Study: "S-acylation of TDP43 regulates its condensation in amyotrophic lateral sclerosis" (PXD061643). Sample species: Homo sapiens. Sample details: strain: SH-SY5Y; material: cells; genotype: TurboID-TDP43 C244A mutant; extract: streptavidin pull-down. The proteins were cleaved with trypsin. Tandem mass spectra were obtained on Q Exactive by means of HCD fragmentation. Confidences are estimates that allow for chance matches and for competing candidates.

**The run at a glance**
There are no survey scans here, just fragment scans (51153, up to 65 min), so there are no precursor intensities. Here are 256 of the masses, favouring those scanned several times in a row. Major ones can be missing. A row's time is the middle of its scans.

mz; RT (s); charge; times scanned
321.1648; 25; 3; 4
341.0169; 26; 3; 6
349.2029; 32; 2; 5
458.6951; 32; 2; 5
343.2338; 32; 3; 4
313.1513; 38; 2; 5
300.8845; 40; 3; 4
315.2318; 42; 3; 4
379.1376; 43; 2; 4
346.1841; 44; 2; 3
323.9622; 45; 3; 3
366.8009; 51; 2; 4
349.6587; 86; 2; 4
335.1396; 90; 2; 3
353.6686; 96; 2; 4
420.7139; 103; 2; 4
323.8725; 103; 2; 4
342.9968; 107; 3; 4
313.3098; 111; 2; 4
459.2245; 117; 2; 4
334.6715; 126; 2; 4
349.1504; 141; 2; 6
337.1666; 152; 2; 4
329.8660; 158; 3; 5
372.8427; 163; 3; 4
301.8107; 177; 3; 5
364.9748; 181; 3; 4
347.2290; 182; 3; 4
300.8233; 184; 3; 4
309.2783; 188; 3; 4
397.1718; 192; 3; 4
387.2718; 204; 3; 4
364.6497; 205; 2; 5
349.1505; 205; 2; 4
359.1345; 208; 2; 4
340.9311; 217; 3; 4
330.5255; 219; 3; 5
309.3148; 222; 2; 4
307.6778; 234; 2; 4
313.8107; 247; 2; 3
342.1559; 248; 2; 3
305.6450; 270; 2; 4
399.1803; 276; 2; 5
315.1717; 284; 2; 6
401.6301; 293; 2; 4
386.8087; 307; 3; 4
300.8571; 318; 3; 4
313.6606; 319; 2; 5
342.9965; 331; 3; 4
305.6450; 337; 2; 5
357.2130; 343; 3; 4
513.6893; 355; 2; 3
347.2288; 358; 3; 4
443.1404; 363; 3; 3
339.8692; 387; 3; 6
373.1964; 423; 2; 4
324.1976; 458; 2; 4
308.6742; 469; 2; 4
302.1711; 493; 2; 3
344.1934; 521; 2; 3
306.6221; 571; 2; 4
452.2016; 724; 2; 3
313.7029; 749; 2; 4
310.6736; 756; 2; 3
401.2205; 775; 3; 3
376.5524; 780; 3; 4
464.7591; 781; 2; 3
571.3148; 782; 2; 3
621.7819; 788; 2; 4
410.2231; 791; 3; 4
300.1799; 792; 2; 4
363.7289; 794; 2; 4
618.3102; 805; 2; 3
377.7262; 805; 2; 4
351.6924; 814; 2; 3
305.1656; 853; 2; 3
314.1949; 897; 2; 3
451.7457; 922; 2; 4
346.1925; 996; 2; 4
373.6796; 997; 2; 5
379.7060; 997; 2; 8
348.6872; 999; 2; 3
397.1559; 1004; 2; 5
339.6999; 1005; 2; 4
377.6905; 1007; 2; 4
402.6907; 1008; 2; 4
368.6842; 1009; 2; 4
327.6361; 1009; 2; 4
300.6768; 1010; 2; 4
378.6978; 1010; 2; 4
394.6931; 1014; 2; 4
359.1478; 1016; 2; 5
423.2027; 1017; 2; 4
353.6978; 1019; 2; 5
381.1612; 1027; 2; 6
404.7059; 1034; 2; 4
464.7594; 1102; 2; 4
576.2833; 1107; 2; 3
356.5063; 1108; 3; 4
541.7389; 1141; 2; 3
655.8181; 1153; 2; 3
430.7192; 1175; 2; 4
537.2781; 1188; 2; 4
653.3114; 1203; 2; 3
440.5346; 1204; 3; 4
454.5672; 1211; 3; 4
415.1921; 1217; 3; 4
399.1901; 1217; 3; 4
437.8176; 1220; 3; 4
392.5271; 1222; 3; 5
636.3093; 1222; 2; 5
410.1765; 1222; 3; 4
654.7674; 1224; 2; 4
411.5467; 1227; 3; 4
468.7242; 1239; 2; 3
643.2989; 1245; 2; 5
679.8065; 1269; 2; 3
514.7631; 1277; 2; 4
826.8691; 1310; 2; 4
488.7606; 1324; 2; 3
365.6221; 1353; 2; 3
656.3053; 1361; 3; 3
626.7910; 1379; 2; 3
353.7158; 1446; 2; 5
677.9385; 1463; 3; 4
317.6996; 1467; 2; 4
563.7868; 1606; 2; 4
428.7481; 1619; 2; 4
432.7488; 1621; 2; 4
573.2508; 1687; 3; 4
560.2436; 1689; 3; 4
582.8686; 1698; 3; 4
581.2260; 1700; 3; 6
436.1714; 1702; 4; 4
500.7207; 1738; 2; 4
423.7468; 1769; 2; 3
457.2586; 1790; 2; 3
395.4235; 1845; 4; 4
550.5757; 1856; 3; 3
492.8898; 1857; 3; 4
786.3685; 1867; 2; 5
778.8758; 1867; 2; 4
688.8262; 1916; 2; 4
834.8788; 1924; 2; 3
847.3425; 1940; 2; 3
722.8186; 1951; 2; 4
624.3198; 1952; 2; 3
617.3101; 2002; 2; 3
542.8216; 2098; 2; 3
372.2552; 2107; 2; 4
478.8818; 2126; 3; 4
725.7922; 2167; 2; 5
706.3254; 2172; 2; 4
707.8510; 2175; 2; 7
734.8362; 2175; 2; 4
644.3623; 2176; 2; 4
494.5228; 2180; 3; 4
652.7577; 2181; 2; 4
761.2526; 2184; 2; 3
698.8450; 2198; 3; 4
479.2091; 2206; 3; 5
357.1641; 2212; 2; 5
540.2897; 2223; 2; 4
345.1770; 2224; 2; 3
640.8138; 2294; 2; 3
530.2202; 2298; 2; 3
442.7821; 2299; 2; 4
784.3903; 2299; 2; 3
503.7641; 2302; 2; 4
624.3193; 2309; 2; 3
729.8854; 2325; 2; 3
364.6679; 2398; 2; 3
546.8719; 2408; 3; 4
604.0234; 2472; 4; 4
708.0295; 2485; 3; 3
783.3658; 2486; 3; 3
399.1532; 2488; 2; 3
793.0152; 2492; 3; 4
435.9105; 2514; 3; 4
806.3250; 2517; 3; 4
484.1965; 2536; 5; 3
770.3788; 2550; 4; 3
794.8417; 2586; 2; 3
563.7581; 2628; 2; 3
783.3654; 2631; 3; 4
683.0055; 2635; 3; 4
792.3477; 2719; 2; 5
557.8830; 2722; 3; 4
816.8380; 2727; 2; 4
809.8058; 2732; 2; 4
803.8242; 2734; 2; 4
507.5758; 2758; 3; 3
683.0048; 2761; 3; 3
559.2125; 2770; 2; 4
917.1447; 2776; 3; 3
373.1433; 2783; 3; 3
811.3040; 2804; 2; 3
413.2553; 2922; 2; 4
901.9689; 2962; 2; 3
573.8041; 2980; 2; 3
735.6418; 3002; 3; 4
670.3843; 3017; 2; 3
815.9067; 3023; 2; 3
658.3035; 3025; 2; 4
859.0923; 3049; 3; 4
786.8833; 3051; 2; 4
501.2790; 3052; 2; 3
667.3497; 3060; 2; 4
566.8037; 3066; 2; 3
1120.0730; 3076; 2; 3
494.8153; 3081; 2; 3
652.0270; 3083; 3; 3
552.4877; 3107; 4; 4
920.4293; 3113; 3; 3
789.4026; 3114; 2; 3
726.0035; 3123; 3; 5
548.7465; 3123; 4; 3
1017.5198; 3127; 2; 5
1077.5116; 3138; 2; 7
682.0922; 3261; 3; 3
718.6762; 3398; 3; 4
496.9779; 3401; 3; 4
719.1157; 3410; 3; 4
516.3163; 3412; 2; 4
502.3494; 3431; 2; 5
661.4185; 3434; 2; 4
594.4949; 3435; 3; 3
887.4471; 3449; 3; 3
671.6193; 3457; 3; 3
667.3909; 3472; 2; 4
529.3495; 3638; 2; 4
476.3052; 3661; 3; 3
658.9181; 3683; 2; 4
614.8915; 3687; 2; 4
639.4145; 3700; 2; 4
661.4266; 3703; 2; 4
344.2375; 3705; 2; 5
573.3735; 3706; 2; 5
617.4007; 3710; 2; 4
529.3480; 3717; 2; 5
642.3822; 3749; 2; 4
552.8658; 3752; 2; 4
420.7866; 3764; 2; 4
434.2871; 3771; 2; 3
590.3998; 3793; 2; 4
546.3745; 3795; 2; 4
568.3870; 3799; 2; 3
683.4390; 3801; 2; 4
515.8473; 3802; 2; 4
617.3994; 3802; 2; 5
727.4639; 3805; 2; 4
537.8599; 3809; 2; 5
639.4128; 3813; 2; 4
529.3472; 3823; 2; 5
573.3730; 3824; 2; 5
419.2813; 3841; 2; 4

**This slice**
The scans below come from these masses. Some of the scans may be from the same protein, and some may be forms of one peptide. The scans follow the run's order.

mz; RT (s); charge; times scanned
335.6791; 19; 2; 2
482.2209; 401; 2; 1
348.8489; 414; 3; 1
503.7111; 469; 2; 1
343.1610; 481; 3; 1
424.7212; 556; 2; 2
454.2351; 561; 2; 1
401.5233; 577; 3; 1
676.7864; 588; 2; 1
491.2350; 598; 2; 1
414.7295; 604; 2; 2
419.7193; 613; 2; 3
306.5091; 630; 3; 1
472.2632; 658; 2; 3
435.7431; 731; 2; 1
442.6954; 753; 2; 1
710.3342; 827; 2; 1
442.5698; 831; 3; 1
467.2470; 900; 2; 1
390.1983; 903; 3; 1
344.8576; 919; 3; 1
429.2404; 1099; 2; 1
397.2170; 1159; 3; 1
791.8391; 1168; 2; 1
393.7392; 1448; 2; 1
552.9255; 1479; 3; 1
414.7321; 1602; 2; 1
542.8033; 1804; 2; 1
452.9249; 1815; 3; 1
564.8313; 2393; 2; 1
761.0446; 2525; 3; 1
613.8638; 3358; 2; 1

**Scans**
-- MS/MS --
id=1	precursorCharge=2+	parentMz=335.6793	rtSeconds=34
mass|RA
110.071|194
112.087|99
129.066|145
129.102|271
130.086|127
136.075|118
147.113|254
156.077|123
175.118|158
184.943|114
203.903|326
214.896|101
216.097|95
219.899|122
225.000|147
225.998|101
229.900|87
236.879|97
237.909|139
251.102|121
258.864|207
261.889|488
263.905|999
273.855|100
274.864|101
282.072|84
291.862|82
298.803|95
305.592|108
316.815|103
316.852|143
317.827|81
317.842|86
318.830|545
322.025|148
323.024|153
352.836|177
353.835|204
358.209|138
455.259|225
Ions assigned: none made
Shortlist: no reliable match

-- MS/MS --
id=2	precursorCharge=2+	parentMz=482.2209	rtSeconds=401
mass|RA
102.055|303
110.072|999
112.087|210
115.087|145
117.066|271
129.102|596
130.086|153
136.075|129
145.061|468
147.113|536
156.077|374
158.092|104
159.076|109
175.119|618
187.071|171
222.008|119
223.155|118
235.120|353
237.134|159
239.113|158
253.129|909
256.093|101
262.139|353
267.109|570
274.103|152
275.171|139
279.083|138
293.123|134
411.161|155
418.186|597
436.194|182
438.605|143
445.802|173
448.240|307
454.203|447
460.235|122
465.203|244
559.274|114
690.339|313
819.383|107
Ions assigned: y1+ (147.113), y2+ (262.139), y4+ (448.240), y6+ (690.339), y7+ (819.383), b2+ (145.061), b3+ (274.103), y1-H2O+ (129.102), y1-NH3+ (130.086), y5-NH3+ (559.274), b3-H2O+ (256.093), a2+ (117.066), imm(E) (102.055)
Shortlist:
1. SGENQSVDK, probability 99%
From: FMR1-interacting protein NUFIP2 (NUFIP2, Q7Z417)

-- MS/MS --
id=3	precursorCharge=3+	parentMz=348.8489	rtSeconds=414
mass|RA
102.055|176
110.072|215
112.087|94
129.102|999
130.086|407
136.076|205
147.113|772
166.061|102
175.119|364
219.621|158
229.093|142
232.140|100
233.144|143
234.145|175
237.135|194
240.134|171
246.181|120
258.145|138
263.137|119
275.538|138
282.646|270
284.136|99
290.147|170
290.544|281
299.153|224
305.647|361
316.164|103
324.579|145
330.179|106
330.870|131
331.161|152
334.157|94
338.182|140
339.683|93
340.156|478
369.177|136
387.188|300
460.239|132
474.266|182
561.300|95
Ions assigned: y1+ (147.113), y2+ (246.181), y4+ (474.266), y5+ (561.300), y7+++ (263.137), b2+ (258.145), b3+ (387.188), y1-H2O+ (129.102), y1-NH3+ (130.086), b2-H2O+ (240.134), b3-H2O+ (369.177), b6-H2O++ (334.157), imm(E) (102.055)
Shortlist:
1. KEEPSNNVK, probability 99%
From: Importin subunit beta-1 (KPNB1, Q14974)

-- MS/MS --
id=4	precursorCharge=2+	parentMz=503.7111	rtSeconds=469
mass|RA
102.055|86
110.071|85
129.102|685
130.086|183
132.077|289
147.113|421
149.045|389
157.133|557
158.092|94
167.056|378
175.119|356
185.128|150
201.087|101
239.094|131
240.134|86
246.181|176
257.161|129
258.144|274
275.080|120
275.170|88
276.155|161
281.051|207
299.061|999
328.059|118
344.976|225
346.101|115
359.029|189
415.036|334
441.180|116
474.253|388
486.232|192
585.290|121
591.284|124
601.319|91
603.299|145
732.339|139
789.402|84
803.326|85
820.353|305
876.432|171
Ions assigned: y1+ (147.113), y2+ (276.155), y4+ (474.253), y5+ (603.299), y6+ (732.339), b2+ (275.080), y1-H2O+ (129.102), y1-NH3+ (130.086), y2-H2O+ (258.144), y5-H2O+ (585.290), imm(E) (102.055)
Shortlist:
1. NC(cam)EEPTEK, probability 99%
From: Peroxiredoxin-6 (PRDX6, P30041)

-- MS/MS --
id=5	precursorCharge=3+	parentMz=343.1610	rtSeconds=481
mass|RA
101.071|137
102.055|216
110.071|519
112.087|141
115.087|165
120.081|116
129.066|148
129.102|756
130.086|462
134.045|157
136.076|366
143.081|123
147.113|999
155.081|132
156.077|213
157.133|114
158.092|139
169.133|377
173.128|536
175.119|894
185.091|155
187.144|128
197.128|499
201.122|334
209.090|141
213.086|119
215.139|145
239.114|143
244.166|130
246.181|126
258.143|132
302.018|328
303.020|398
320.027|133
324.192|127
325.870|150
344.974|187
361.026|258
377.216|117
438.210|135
Ions assigned: y1+ (147.113), y1-H2O+ (129.102), y1-NH3+ (130.086), y2-H2O+ (258.143), a1+ (101.071), imm(E) (102.055), imm(H) (110.071)
Shortlist:
1. QELDEHEK, probability 60%
From: Structural maintenance of chromosomes flexible hinge domain-containing protein 1 (SMCHD1, A6NHR9), if the peptide is right

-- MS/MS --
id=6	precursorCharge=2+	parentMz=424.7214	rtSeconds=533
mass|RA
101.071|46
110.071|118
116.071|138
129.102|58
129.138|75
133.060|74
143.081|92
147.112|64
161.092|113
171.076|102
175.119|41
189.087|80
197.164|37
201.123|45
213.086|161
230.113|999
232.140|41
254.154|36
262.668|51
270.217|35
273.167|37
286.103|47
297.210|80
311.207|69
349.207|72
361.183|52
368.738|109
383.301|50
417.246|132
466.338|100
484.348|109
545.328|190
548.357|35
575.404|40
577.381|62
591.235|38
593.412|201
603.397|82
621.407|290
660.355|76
Ions assigned: y1+ (147.112), y3+ (349.207), y5+ (545.328), y5++ (273.167), y6+ (660.355), b2+ (189.087), y1-H2O+ (129.102), b2-H2O+ (171.076), b3-H2O+ (286.103), a2+ (161.092)
Shortlist:
1. STDPVTTK, probability 99%
From: Protein PRRC2C (PRRC2C, Q9Y520)

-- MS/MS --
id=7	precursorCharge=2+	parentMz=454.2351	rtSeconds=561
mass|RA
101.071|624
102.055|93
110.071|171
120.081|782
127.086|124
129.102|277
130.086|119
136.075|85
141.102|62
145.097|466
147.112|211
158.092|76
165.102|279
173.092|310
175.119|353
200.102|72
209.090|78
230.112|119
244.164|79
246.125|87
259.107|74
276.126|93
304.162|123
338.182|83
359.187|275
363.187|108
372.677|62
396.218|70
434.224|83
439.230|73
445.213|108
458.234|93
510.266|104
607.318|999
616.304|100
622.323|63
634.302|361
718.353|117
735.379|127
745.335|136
Ions assigned: y1+ (175.119), y2+ (338.182), y3+ (439.230), y4+ (510.266), y5+ (607.318), y5++ (304.162), y6+ (735.379), b2+ (173.092), y1-NH3+ (158.092), y6-NH3+ (718.353), y6-H2O++ (359.187), a2+ (145.097), int. AQ (200.102), imm(Q) (101.071), imm(Y) (136.075)
Shortlist:
1. TAQPATYR, probability 99%
From: RNA-binding protein 14 (RBM14, Q96PK6)

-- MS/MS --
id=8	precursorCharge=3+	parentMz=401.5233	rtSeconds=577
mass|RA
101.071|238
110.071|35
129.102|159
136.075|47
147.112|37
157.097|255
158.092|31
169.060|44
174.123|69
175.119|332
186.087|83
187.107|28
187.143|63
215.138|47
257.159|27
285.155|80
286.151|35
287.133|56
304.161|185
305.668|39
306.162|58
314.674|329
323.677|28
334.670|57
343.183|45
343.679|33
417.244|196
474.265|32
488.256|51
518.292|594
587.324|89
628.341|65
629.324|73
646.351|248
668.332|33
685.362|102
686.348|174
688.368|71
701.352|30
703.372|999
Ions assigned: y1+ (175.119), y4+ (474.265), y5++ (306.162), b2+ (186.087), b2-NH3+ (169.060), a2+ (158.092), imm(Q) (101.071), imm(H) (110.071), imm(Y) (136.075)
Shortlist:
1. GQYQDHAIDR, probability 90%
From: Scaffold attachment factor B2 (SAFB2, Q14151)

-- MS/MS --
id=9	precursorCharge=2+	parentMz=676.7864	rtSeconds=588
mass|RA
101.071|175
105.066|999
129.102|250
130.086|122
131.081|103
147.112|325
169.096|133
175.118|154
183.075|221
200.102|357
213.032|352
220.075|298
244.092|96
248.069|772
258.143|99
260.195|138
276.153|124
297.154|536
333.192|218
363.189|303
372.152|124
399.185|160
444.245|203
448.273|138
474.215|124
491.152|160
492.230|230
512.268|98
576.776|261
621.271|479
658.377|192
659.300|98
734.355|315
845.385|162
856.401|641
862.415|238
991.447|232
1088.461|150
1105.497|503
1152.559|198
Ions assigned: y1+ (147.112), y2+ (276.153), y3+ (363.189), y4+ (492.230), y5+ (621.271), y6+ (734.355), y7+ (862.415), y8+ (991.447), y9+ (1105.497), b2+ (248.069), b4+ (491.152), y1-H2O+ (129.102), y1-NH3+ (130.086), y2-H2O+ (258.143), y4-H2O+ (474.215), y7-NH3+ (845.385), y9-NH3+ (1088.461), a2+ (220.075), int. NE (244.092), int. NEQ (372.152), imm(Q) (101.071)
Shortlist:
1. SC(cam)NEQIEESEK, probability 99%
From: Protein SCAF11 (SCAF11, Q99590)

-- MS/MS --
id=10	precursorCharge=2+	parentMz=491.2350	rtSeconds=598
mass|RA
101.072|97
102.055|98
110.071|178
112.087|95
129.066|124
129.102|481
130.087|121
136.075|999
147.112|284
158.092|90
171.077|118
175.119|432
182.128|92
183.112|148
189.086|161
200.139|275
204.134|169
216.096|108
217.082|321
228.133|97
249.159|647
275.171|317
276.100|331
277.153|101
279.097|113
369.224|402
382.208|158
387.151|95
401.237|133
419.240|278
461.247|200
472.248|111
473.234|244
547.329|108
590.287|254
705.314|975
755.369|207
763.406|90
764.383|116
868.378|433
Ions assigned: y1+ (175.119), y4+ (461.247), y5+ (590.287), y6+ (705.314), y7+ (868.378), b2+ (277.153), y1-NH3+ (158.092), a2+ (249.159), int. YD (279.097), imm(Q) (101.072), imm(E) (102.055), imm(R-NH3) (112.087), imm(Y) (136.075)
Shortlist:
1. IYDETQGR, probability 99%
From: Structural maintenance of chromosomes flexible hinge domain-containing protein 1 (SMCHD1, A6NHR9)

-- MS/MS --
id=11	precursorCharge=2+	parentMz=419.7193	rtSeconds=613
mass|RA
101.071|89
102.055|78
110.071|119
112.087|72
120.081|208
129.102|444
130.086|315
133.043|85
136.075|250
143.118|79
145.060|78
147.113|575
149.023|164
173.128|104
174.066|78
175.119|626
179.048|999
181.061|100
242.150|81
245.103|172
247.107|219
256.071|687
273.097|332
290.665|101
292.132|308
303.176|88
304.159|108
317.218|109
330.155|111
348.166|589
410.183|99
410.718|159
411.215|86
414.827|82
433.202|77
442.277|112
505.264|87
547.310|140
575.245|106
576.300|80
Ions assigned: y1+ (147.113), y3+ (317.218), y5+ (547.310), b2+ (292.132), y1-H2O+ (129.102), y1-NH3+ (130.086), b5-H2O+ (575.245), a1+ (101.071), parent-H2O++ (410.718), imm(E) (102.055), imm(Y) (136.075)
Shortlist:
1. QYTEAVK, probability 90%
From: Mitochondrial import receptor subunit TOM34 (TOMM34, Q15785)

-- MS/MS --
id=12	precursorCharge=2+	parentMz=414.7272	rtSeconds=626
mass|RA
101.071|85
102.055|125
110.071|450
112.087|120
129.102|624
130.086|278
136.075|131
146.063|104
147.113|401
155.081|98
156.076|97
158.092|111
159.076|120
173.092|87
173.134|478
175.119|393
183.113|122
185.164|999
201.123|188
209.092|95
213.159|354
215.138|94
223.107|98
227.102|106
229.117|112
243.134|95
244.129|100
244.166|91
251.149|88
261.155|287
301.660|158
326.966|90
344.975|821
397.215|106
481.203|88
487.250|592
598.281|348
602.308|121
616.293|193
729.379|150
Ions assigned: y1+ (147.113), y2+ (261.155), y4+ (487.250), y4++ (244.129), y5+ (616.293), y6+ (729.379), b2+ (213.159), y1-H2O+ (129.102), y1-NH3+ (130.086), y5-H2O+ (598.281), a2+ (185.164), int. EP-H2O (209.092), int. LE-CO (215.138), int. EP (227.102), int. LE (243.134), imm(E) (102.055)
Shortlist:
1. VLEPENK, probability 99%
From: Remodeling and spacing factor 1 (RSF1, Q96T23)

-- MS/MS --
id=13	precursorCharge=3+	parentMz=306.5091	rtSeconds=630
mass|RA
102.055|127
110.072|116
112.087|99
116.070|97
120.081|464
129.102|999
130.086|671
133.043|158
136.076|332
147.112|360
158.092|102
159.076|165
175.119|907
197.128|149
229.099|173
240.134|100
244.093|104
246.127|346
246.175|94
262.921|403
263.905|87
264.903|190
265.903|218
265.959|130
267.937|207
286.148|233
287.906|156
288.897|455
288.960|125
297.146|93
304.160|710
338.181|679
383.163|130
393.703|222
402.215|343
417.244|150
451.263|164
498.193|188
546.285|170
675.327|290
Ions assigned: y1+ (175.119), y2+ (304.160), y3+ (417.244), y4+ (546.285), y5+ (675.327), y6++ (402.215), y1-NH3+ (158.092), y2-H2O+ (286.148), y6-NH3++ (393.703), imm(E) (102.055), imm(R-NH3) (112.087)
Shortlist:
1. LKEEIER with an M+1 precursor, probability 75%
2. KKDELER, probability 20%
From: Caldesmon (CALD1, Q05682) (or a close relative), if the peptide is right

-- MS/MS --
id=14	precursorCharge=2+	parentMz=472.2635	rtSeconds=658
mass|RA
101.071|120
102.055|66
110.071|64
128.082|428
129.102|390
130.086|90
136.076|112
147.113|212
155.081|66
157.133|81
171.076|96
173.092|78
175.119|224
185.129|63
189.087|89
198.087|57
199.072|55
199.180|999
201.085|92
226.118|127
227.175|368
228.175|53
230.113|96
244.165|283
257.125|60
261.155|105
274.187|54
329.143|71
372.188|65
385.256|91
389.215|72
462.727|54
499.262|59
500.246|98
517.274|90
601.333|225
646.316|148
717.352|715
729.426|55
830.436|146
Ions assigned: y1+ (147.113), y2+ (261.155), y3+ (389.215), y4+ (517.274), y5+ (646.316), y6+ (717.352), y7+ (830.436), b2+ (227.175), y1-H2O+ (129.102), y1-NH3+ (130.086), y3-NH3+ (372.188), y4-H2O+ (499.262), y4-NH3+ (500.246), a2+ (199.180), int. LA-CO (157.133), int. AE-CO (173.092), int. LA (185.129), int. AE (201.085), int. QQ (257.125), int. AEQ (329.143), imm(Q) (101.071), imm(E) (102.055)
Shortlist:
1. LLAEQQNK, probability 99%
From: Splicing factor C9orf78 (C9orf78, Q9NZ63)

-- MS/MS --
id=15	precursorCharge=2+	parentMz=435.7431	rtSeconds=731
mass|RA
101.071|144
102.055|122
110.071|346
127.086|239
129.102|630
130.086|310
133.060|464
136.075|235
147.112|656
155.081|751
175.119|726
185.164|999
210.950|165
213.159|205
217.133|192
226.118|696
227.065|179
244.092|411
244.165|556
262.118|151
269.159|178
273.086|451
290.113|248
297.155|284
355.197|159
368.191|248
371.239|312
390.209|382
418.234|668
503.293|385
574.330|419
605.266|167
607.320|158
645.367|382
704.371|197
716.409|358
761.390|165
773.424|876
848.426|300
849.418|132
Ions assigned: y1+ (175.119), y4+ (390.209), y5+ (503.293), y6+ (574.330), y7+ (645.367), y8+ (716.409), y9+ (773.424), b2+ (155.081), b3+ (226.118), b4+ (297.155), b5+ (368.191), b8-H2O+ (607.320), a2+ (127.086), a4+ (269.159)
Shortlist:
1. PGAAAIGSAR, probability 99%
From: Ataxin-2-like protein (ATXN2L, Q8WWM7)

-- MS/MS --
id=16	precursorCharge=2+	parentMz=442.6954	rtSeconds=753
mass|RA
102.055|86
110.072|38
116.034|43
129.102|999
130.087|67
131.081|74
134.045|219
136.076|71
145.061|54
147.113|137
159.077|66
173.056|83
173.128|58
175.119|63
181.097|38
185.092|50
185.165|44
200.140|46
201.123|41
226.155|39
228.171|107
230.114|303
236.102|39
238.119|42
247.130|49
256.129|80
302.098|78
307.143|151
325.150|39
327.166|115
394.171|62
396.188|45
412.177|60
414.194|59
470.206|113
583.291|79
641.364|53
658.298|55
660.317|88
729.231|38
Ions assigned: y1+ (147.113), y2+ (307.143), y3+ (470.206), y4+ (583.291), b2+ (173.056), b3+ (302.098), y1-H2O+ (129.102), y1-NH3+ (130.087), a2+ (145.061), imm(E) (102.055), imm(Y) (136.076)
Shortlist:
1. DGEIYC(cam)K, probability 90%
2. DGELYC(cam)K, probability 5%
From: Cysteine and glycine-rich protein 1 (CSRP1, P21291) (or a close relative)

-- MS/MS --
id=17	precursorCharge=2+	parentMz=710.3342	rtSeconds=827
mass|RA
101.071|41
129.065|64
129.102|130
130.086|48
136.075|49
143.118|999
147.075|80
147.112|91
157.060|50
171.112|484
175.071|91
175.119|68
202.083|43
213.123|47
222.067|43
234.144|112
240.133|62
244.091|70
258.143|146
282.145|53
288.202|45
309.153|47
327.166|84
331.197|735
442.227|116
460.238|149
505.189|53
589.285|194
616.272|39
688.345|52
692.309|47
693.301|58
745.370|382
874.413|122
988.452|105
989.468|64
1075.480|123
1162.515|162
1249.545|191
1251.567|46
Ions assigned: y1+ (147.112), y2+ (234.144), y3+ (331.197), y4+ (460.238), y5+ (589.285), y6+ (688.345), y7+ (745.370), y8+ (874.413), y9+ (988.452), y10+ (1075.480), y11+ (1162.515), y12+ (1249.545), b2+ (171.112), b3+ (258.143), y1-H2O+ (129.102), y1-NH3+ (130.086), y4-H2O+ (442.227), y12-H2O++ (616.272), b3-H2O+ (240.133), b4-H2O+ (327.166), a2+ (143.118), int. SS-CO (147.075), int. SS-H2O (157.060), int. SS (175.071), int. SN (202.083), int. NE (244.091)
Shortlist:
1. GISSSNEGVEEPSK, probability 99%
From: CDKN2A-interacting protein (CDKN2AIP, Q9NXV6)

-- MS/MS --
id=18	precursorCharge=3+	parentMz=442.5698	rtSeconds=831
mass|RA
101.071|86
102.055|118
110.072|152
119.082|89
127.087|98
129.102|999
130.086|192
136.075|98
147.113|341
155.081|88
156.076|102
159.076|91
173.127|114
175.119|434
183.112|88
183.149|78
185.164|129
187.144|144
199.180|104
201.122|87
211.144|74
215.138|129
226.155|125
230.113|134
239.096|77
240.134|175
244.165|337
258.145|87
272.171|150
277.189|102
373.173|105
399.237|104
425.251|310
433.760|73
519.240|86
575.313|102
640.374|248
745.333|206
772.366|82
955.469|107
Ions assigned: y1+ (147.113), y4+ (519.240), y6+ (745.333), y6++ (373.173), y8+ (955.469), y1-H2O+ (129.102), y1-NH3+ (130.086), y2-H2O+ (258.145), a2+ (215.138), imm(E) (102.055)
Shortlist:
1. LEKPLPENEEK, probability 90%
From: Remodeling and spacing factor 1 (RSF1, Q96T23)

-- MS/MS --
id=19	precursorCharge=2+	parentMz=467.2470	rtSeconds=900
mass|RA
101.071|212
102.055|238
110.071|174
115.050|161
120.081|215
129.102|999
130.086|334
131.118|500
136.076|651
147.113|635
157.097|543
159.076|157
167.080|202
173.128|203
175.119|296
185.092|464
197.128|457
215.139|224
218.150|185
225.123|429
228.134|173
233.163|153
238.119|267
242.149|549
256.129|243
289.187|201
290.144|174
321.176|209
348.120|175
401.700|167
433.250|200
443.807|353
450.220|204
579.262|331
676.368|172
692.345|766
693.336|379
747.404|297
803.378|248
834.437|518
Ions assigned: y1+ (147.113), y3+ (321.176), y4+ (450.220), y5+ (579.262), y6+ (692.345), b2+ (242.149), y1-H2O+ (129.102), y1-NH3+ (130.086), y7-NH3+ (803.378), y7-H2O++ (401.700), b2-NH3+ (225.123), imm(Q) (101.071), imm(E) (102.055)
Shortlist:
1. LQIEESSK, probability 99%
From: General transcription factor IIF subunit 2 (GTF2F2, P13984)

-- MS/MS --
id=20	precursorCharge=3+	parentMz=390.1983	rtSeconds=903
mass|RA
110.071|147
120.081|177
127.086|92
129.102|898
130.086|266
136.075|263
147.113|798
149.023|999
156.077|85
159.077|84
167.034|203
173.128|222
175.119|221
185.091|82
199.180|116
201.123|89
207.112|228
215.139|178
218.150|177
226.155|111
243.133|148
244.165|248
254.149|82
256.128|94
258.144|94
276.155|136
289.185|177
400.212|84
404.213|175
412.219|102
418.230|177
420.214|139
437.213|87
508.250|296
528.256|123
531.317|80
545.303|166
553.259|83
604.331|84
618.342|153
Ions assigned: y1+ (147.113), y2+ (244.165), y7++ (420.214), y9++ (528.256), b2+ (201.123), y1-H2O+ (129.102), y1-NH3+ (130.086), y2-H2O+ (226.155), a2+ (173.128), imm(H) (110.071)
Shortlist:
1. LSEHTEDLPK, probability 99%
From: Negative elongation factor A (NELFA, Q9H3P2)

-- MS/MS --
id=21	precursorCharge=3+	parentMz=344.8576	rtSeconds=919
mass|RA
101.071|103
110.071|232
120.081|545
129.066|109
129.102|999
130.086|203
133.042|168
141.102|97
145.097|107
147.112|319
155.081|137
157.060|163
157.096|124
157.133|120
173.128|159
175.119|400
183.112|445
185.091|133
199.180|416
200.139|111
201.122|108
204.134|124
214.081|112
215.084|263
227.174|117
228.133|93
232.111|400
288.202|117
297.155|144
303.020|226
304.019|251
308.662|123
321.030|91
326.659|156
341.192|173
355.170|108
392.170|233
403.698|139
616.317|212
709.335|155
Ions assigned: y1+ (175.119), y5++ (326.659), y6+ (709.335), y6++ (355.170), y7++ (403.698), b2+ (227.174), a2+ (199.180), imm(H) (110.071)
Shortlist:
1. LLPGPENHR, probability 98%
From: Proline-, glutamic acid- and leucine-rich protein 1 (PELP1, Q8IZL8)

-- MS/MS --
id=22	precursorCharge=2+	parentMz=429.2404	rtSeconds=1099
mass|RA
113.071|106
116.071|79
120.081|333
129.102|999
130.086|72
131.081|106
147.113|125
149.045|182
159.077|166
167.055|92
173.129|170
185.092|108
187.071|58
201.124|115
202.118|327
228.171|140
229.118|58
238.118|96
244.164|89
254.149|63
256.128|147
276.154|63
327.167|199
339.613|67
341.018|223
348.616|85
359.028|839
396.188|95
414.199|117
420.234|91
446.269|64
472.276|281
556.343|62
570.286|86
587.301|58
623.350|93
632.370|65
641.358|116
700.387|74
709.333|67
Ions assigned: y1+ (147.113), y2+ (276.154), y4+ (472.276), y1-H2O+ (129.102), y1-NH3+ (130.086), b4-NH3++ (185.092), parent-H2O++ (420.234)
Shortlist:
1. KDAAPVEK, probability 65%
From: Anaphase-promoting complex subunit 1 (ANAPC1, Q9H1A4), if the peptide is right

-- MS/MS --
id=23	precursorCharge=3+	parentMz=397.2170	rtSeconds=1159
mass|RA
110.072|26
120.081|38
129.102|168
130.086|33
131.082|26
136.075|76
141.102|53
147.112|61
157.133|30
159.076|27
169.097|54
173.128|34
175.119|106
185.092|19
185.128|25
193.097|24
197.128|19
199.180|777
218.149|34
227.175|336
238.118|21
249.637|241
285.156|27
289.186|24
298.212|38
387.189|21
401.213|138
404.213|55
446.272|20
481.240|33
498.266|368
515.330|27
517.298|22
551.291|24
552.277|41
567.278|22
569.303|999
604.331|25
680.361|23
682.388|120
Ions assigned: none made
Shortlist: no confident match

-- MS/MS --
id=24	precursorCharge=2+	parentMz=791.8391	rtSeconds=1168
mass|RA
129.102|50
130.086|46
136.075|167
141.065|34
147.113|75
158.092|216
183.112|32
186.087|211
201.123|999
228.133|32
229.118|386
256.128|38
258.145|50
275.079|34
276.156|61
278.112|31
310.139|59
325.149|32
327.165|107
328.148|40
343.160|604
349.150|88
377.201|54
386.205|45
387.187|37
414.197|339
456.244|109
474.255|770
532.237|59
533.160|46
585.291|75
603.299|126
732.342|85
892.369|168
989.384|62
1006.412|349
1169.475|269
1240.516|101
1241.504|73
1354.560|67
Against scan 4, this peptide measures about 576.26 Da heavier. The peaks in common include scan 4's y1+, y2+, y4+, y5+ and y6+.
Ions assigned: y1+ (147.113), y2+ (276.156), y3+ (377.201), y4+ (474.255), y5+ (603.299), y6+ (732.342), y7+ (892.369), y8+ (1006.412), y9+ (1169.475), y10+ (1240.516), y11+ (1354.560), b2+ (229.118), b3+ (343.160), b4+ (414.197), y1-H2O+ (129.102), y1-NH3+ (130.086), y2-H2O+ (258.145), y4-H2O+ (456.244), y5-H2O+ (585.291), y8-NH3+ (989.384), b3-H2O+ (325.149), a2+ (201.123), a4+ (386.205), int. NA-CO (158.092), int. NA (186.087), int. IN (228.133), int. NC(cam) (275.079), int. YN (278.112), int. EPT-H2O (310.139), int. EPT (328.148), int. NAY (349.150), imm(Y) (136.075)
Shortlist:
1. DINAYNC(cam)EEPTEK, probability 99%
From: Peroxiredoxin-6 (PRDX6, P30041)

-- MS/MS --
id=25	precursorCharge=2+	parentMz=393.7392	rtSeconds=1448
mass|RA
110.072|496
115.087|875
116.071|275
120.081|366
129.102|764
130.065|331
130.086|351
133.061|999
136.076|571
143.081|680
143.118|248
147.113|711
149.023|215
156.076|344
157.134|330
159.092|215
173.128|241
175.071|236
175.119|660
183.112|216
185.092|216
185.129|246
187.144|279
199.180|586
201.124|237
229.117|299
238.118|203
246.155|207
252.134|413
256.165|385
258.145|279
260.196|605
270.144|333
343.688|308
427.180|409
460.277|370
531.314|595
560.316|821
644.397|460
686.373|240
Ions assigned: y1+ (147.113), y4+ (460.277), y5+ (531.314), y6+ (644.397), b2+ (143.081), b3+ (256.165), y1-H2O+ (129.102), y1-NH3+ (130.086), y2-H2O+ (258.145), a2+ (115.087)
Shortlist:
1. AALAALEK, probability 98%
From: Interleukin enhancer-binding factor 3 (ILF3, Q12906) (or a close relative)

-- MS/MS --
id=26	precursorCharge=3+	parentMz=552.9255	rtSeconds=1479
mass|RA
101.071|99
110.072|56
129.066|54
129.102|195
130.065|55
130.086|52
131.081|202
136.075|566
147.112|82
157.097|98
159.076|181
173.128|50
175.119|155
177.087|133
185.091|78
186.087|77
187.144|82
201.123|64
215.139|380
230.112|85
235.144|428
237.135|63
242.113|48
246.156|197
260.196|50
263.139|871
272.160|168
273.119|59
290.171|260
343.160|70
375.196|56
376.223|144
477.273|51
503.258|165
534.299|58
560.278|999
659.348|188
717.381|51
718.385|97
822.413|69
Ions assigned: none made
Shortlist: none found

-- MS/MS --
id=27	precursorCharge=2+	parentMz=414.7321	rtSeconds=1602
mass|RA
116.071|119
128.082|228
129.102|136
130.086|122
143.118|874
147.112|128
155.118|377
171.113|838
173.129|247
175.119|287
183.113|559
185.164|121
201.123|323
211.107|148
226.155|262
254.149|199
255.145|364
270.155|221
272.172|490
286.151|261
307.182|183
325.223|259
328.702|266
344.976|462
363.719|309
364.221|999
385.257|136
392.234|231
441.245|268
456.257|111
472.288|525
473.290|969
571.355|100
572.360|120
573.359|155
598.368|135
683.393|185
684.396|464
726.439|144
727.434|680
Ions assigned: y1+ (175.119), y2+ (272.172), y3+ (385.257), y4+ (472.288), y2-NH3+ (255.145), b2-H2O+ (211.107), a2+ (201.123)
Shortlist:
1. DIQSLPR, probability 75%

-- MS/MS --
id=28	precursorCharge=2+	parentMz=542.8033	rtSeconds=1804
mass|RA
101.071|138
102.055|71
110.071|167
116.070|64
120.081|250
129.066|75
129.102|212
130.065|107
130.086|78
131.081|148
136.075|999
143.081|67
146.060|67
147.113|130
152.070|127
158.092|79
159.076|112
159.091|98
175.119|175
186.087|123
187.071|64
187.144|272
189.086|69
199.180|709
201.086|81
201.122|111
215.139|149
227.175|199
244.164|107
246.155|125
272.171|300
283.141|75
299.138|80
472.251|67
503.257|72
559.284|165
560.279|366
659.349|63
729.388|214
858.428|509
Ions assigned: y1+ (175.119), y2+ (272.171), y4+ (472.251), y5+ (559.284), y7+ (729.388), y8+ (858.428), b2+ (227.175), y1-NH3+ (158.092), a2+ (199.180), imm(E) (102.055)
Shortlist:
1. LIEGLSAEPR, probability 99%
From: Importin subunit beta-1 (KPNB1, Q14974)

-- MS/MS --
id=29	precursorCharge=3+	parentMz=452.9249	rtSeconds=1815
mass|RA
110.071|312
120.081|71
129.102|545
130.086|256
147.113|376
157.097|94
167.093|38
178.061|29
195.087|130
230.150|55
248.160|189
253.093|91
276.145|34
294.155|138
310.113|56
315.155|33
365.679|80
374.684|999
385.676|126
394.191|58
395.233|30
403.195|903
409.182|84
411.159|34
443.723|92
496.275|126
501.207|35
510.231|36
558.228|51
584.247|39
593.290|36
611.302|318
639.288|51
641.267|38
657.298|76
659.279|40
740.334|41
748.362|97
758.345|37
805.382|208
Ions assigned: none made
Shortlist: unknown

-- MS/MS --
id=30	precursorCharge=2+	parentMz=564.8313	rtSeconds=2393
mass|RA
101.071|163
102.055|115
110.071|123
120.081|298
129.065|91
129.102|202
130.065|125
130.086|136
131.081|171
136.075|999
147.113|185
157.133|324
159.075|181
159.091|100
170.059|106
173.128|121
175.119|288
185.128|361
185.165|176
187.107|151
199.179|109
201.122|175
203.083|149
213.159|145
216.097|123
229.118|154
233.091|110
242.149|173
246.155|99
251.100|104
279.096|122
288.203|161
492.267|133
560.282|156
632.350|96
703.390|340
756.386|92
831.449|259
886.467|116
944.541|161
Ions assigned: y1+ (175.119), y5+ (632.350), y6+ (703.390), y7+ (831.449), y8+ (944.541), b2+ (185.128), a2+ (157.133), imm(Q) (101.071)
Shortlist:
1. ALLQAQVVMR, probability 99%
From: Cleavage stimulation factor subunit 2 tau variant (CSTF2T, Q9H0L4) (or a close relative)

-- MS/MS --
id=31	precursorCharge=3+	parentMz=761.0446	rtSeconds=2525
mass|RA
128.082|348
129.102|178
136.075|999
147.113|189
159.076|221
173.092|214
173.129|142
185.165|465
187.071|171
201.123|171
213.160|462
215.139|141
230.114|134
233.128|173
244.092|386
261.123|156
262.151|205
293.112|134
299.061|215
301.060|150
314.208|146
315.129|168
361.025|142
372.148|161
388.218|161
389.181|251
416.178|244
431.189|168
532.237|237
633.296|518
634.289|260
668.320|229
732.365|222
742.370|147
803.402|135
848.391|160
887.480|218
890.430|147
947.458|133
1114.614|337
Ions assigned: none made
Shortlist: not identified

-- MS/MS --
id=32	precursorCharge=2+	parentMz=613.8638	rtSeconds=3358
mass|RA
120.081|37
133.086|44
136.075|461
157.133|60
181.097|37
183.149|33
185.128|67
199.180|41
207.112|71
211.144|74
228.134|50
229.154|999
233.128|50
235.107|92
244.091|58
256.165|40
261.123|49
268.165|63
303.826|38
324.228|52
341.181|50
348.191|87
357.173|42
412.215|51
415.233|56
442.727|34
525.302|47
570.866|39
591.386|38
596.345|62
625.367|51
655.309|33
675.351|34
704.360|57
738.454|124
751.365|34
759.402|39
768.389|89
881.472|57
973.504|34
Ions assigned: y2+ (229.154), b4+ (415.233), b6+ (625.367), b7+ (738.454), y2-H2O+ (211.144), int. PY-CO (233.128), int. PY (261.123), int. PVA (268.165), int. PLI (324.228), int. PVAPLI (591.386), imm(F) (120.081), imm(Y) (136.075)
Shortlist:
1. FPVAPLIPYPL, probability 75%
From: RNA-binding protein 25 (RBM25, P49756), if the peptide is right

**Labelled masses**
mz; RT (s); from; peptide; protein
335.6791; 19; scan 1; unknown; -
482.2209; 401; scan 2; SGENQSVDK; NUFIP2
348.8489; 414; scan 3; KEEPSNNVK; KPNB1
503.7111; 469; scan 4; NC(cam)EEPTEK; PRDX6
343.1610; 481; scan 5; QELDEHEK (uncertain); SMCHD1, if the peptide is right
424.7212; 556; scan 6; STDPVTTK; PRRC2C
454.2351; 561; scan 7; TAQPATYR; RBM14
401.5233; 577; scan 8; GQYQDHAIDR; SAFB2
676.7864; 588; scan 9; SC(cam)NEQIEESEK; SCAF11
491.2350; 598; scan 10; IYDETQGR; SMCHD1
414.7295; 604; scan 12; VLEPENK; RSF1
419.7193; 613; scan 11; QYTEAVK; TOMM34
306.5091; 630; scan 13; LKEEIER with an M+1 precursor (uncertain); CALD1 (or a close relative), if the peptide is right
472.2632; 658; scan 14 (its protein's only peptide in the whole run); LLAEQQNK; C9orf78 (rests on one peptide)
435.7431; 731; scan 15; PGAAAIGSAR; ATXN2L
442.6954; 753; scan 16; DGEIYC(cam)K; CSRP1 (or a close relative)
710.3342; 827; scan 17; GISSSNEGVEEPSK; CDKN2AIP
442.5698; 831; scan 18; LEKPLPENEEK; RSF1
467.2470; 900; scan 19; LQIEESSK; GTF2F2
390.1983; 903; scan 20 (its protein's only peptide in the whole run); LSEHTEDLPK; NELFA (rests on one peptide)
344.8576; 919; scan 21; LLPGPENHR; PELP1
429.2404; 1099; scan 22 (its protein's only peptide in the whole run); KDAAPVEK (uncertain); ANAPC1, if the peptide is right (rests on one peptide)
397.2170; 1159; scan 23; unknown; -
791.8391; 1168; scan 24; DINAYNC(cam)EEPTEK; PRDX6
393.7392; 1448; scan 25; AALAALEK; ILF3 (or a close relative)
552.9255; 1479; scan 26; unknown; -
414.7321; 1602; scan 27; DIQSLPR (uncertain); -
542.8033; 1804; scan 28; LIEGLSAEPR; KPNB1
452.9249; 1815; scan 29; unknown; -
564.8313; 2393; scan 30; ALLQAQVVMR; CSTF2T (or a close relative)
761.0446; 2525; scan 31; unknown; -
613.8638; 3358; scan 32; FPVAPLIPYPL (uncertain); RBM25, if the peptide is right

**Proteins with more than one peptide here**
- Scans 3 and 28: 2 peptides of Importin subunit beta-1 (KPNB1, Q14974). These scans cover residues 183-191 and 456-465 of its 876 residues.
- Scans 4 and 24: 2 peptides of Peroxiredoxin-6 (PRDX6, P30041). These scans cover residues 85-97 of its 224 residues.
- Scans 12 and 18: 2 peptides of Remodeling and spacing factor 1 (RSF1, Q96T23). These scans cover residues 295-305 and 752-758 of its 1441 residues.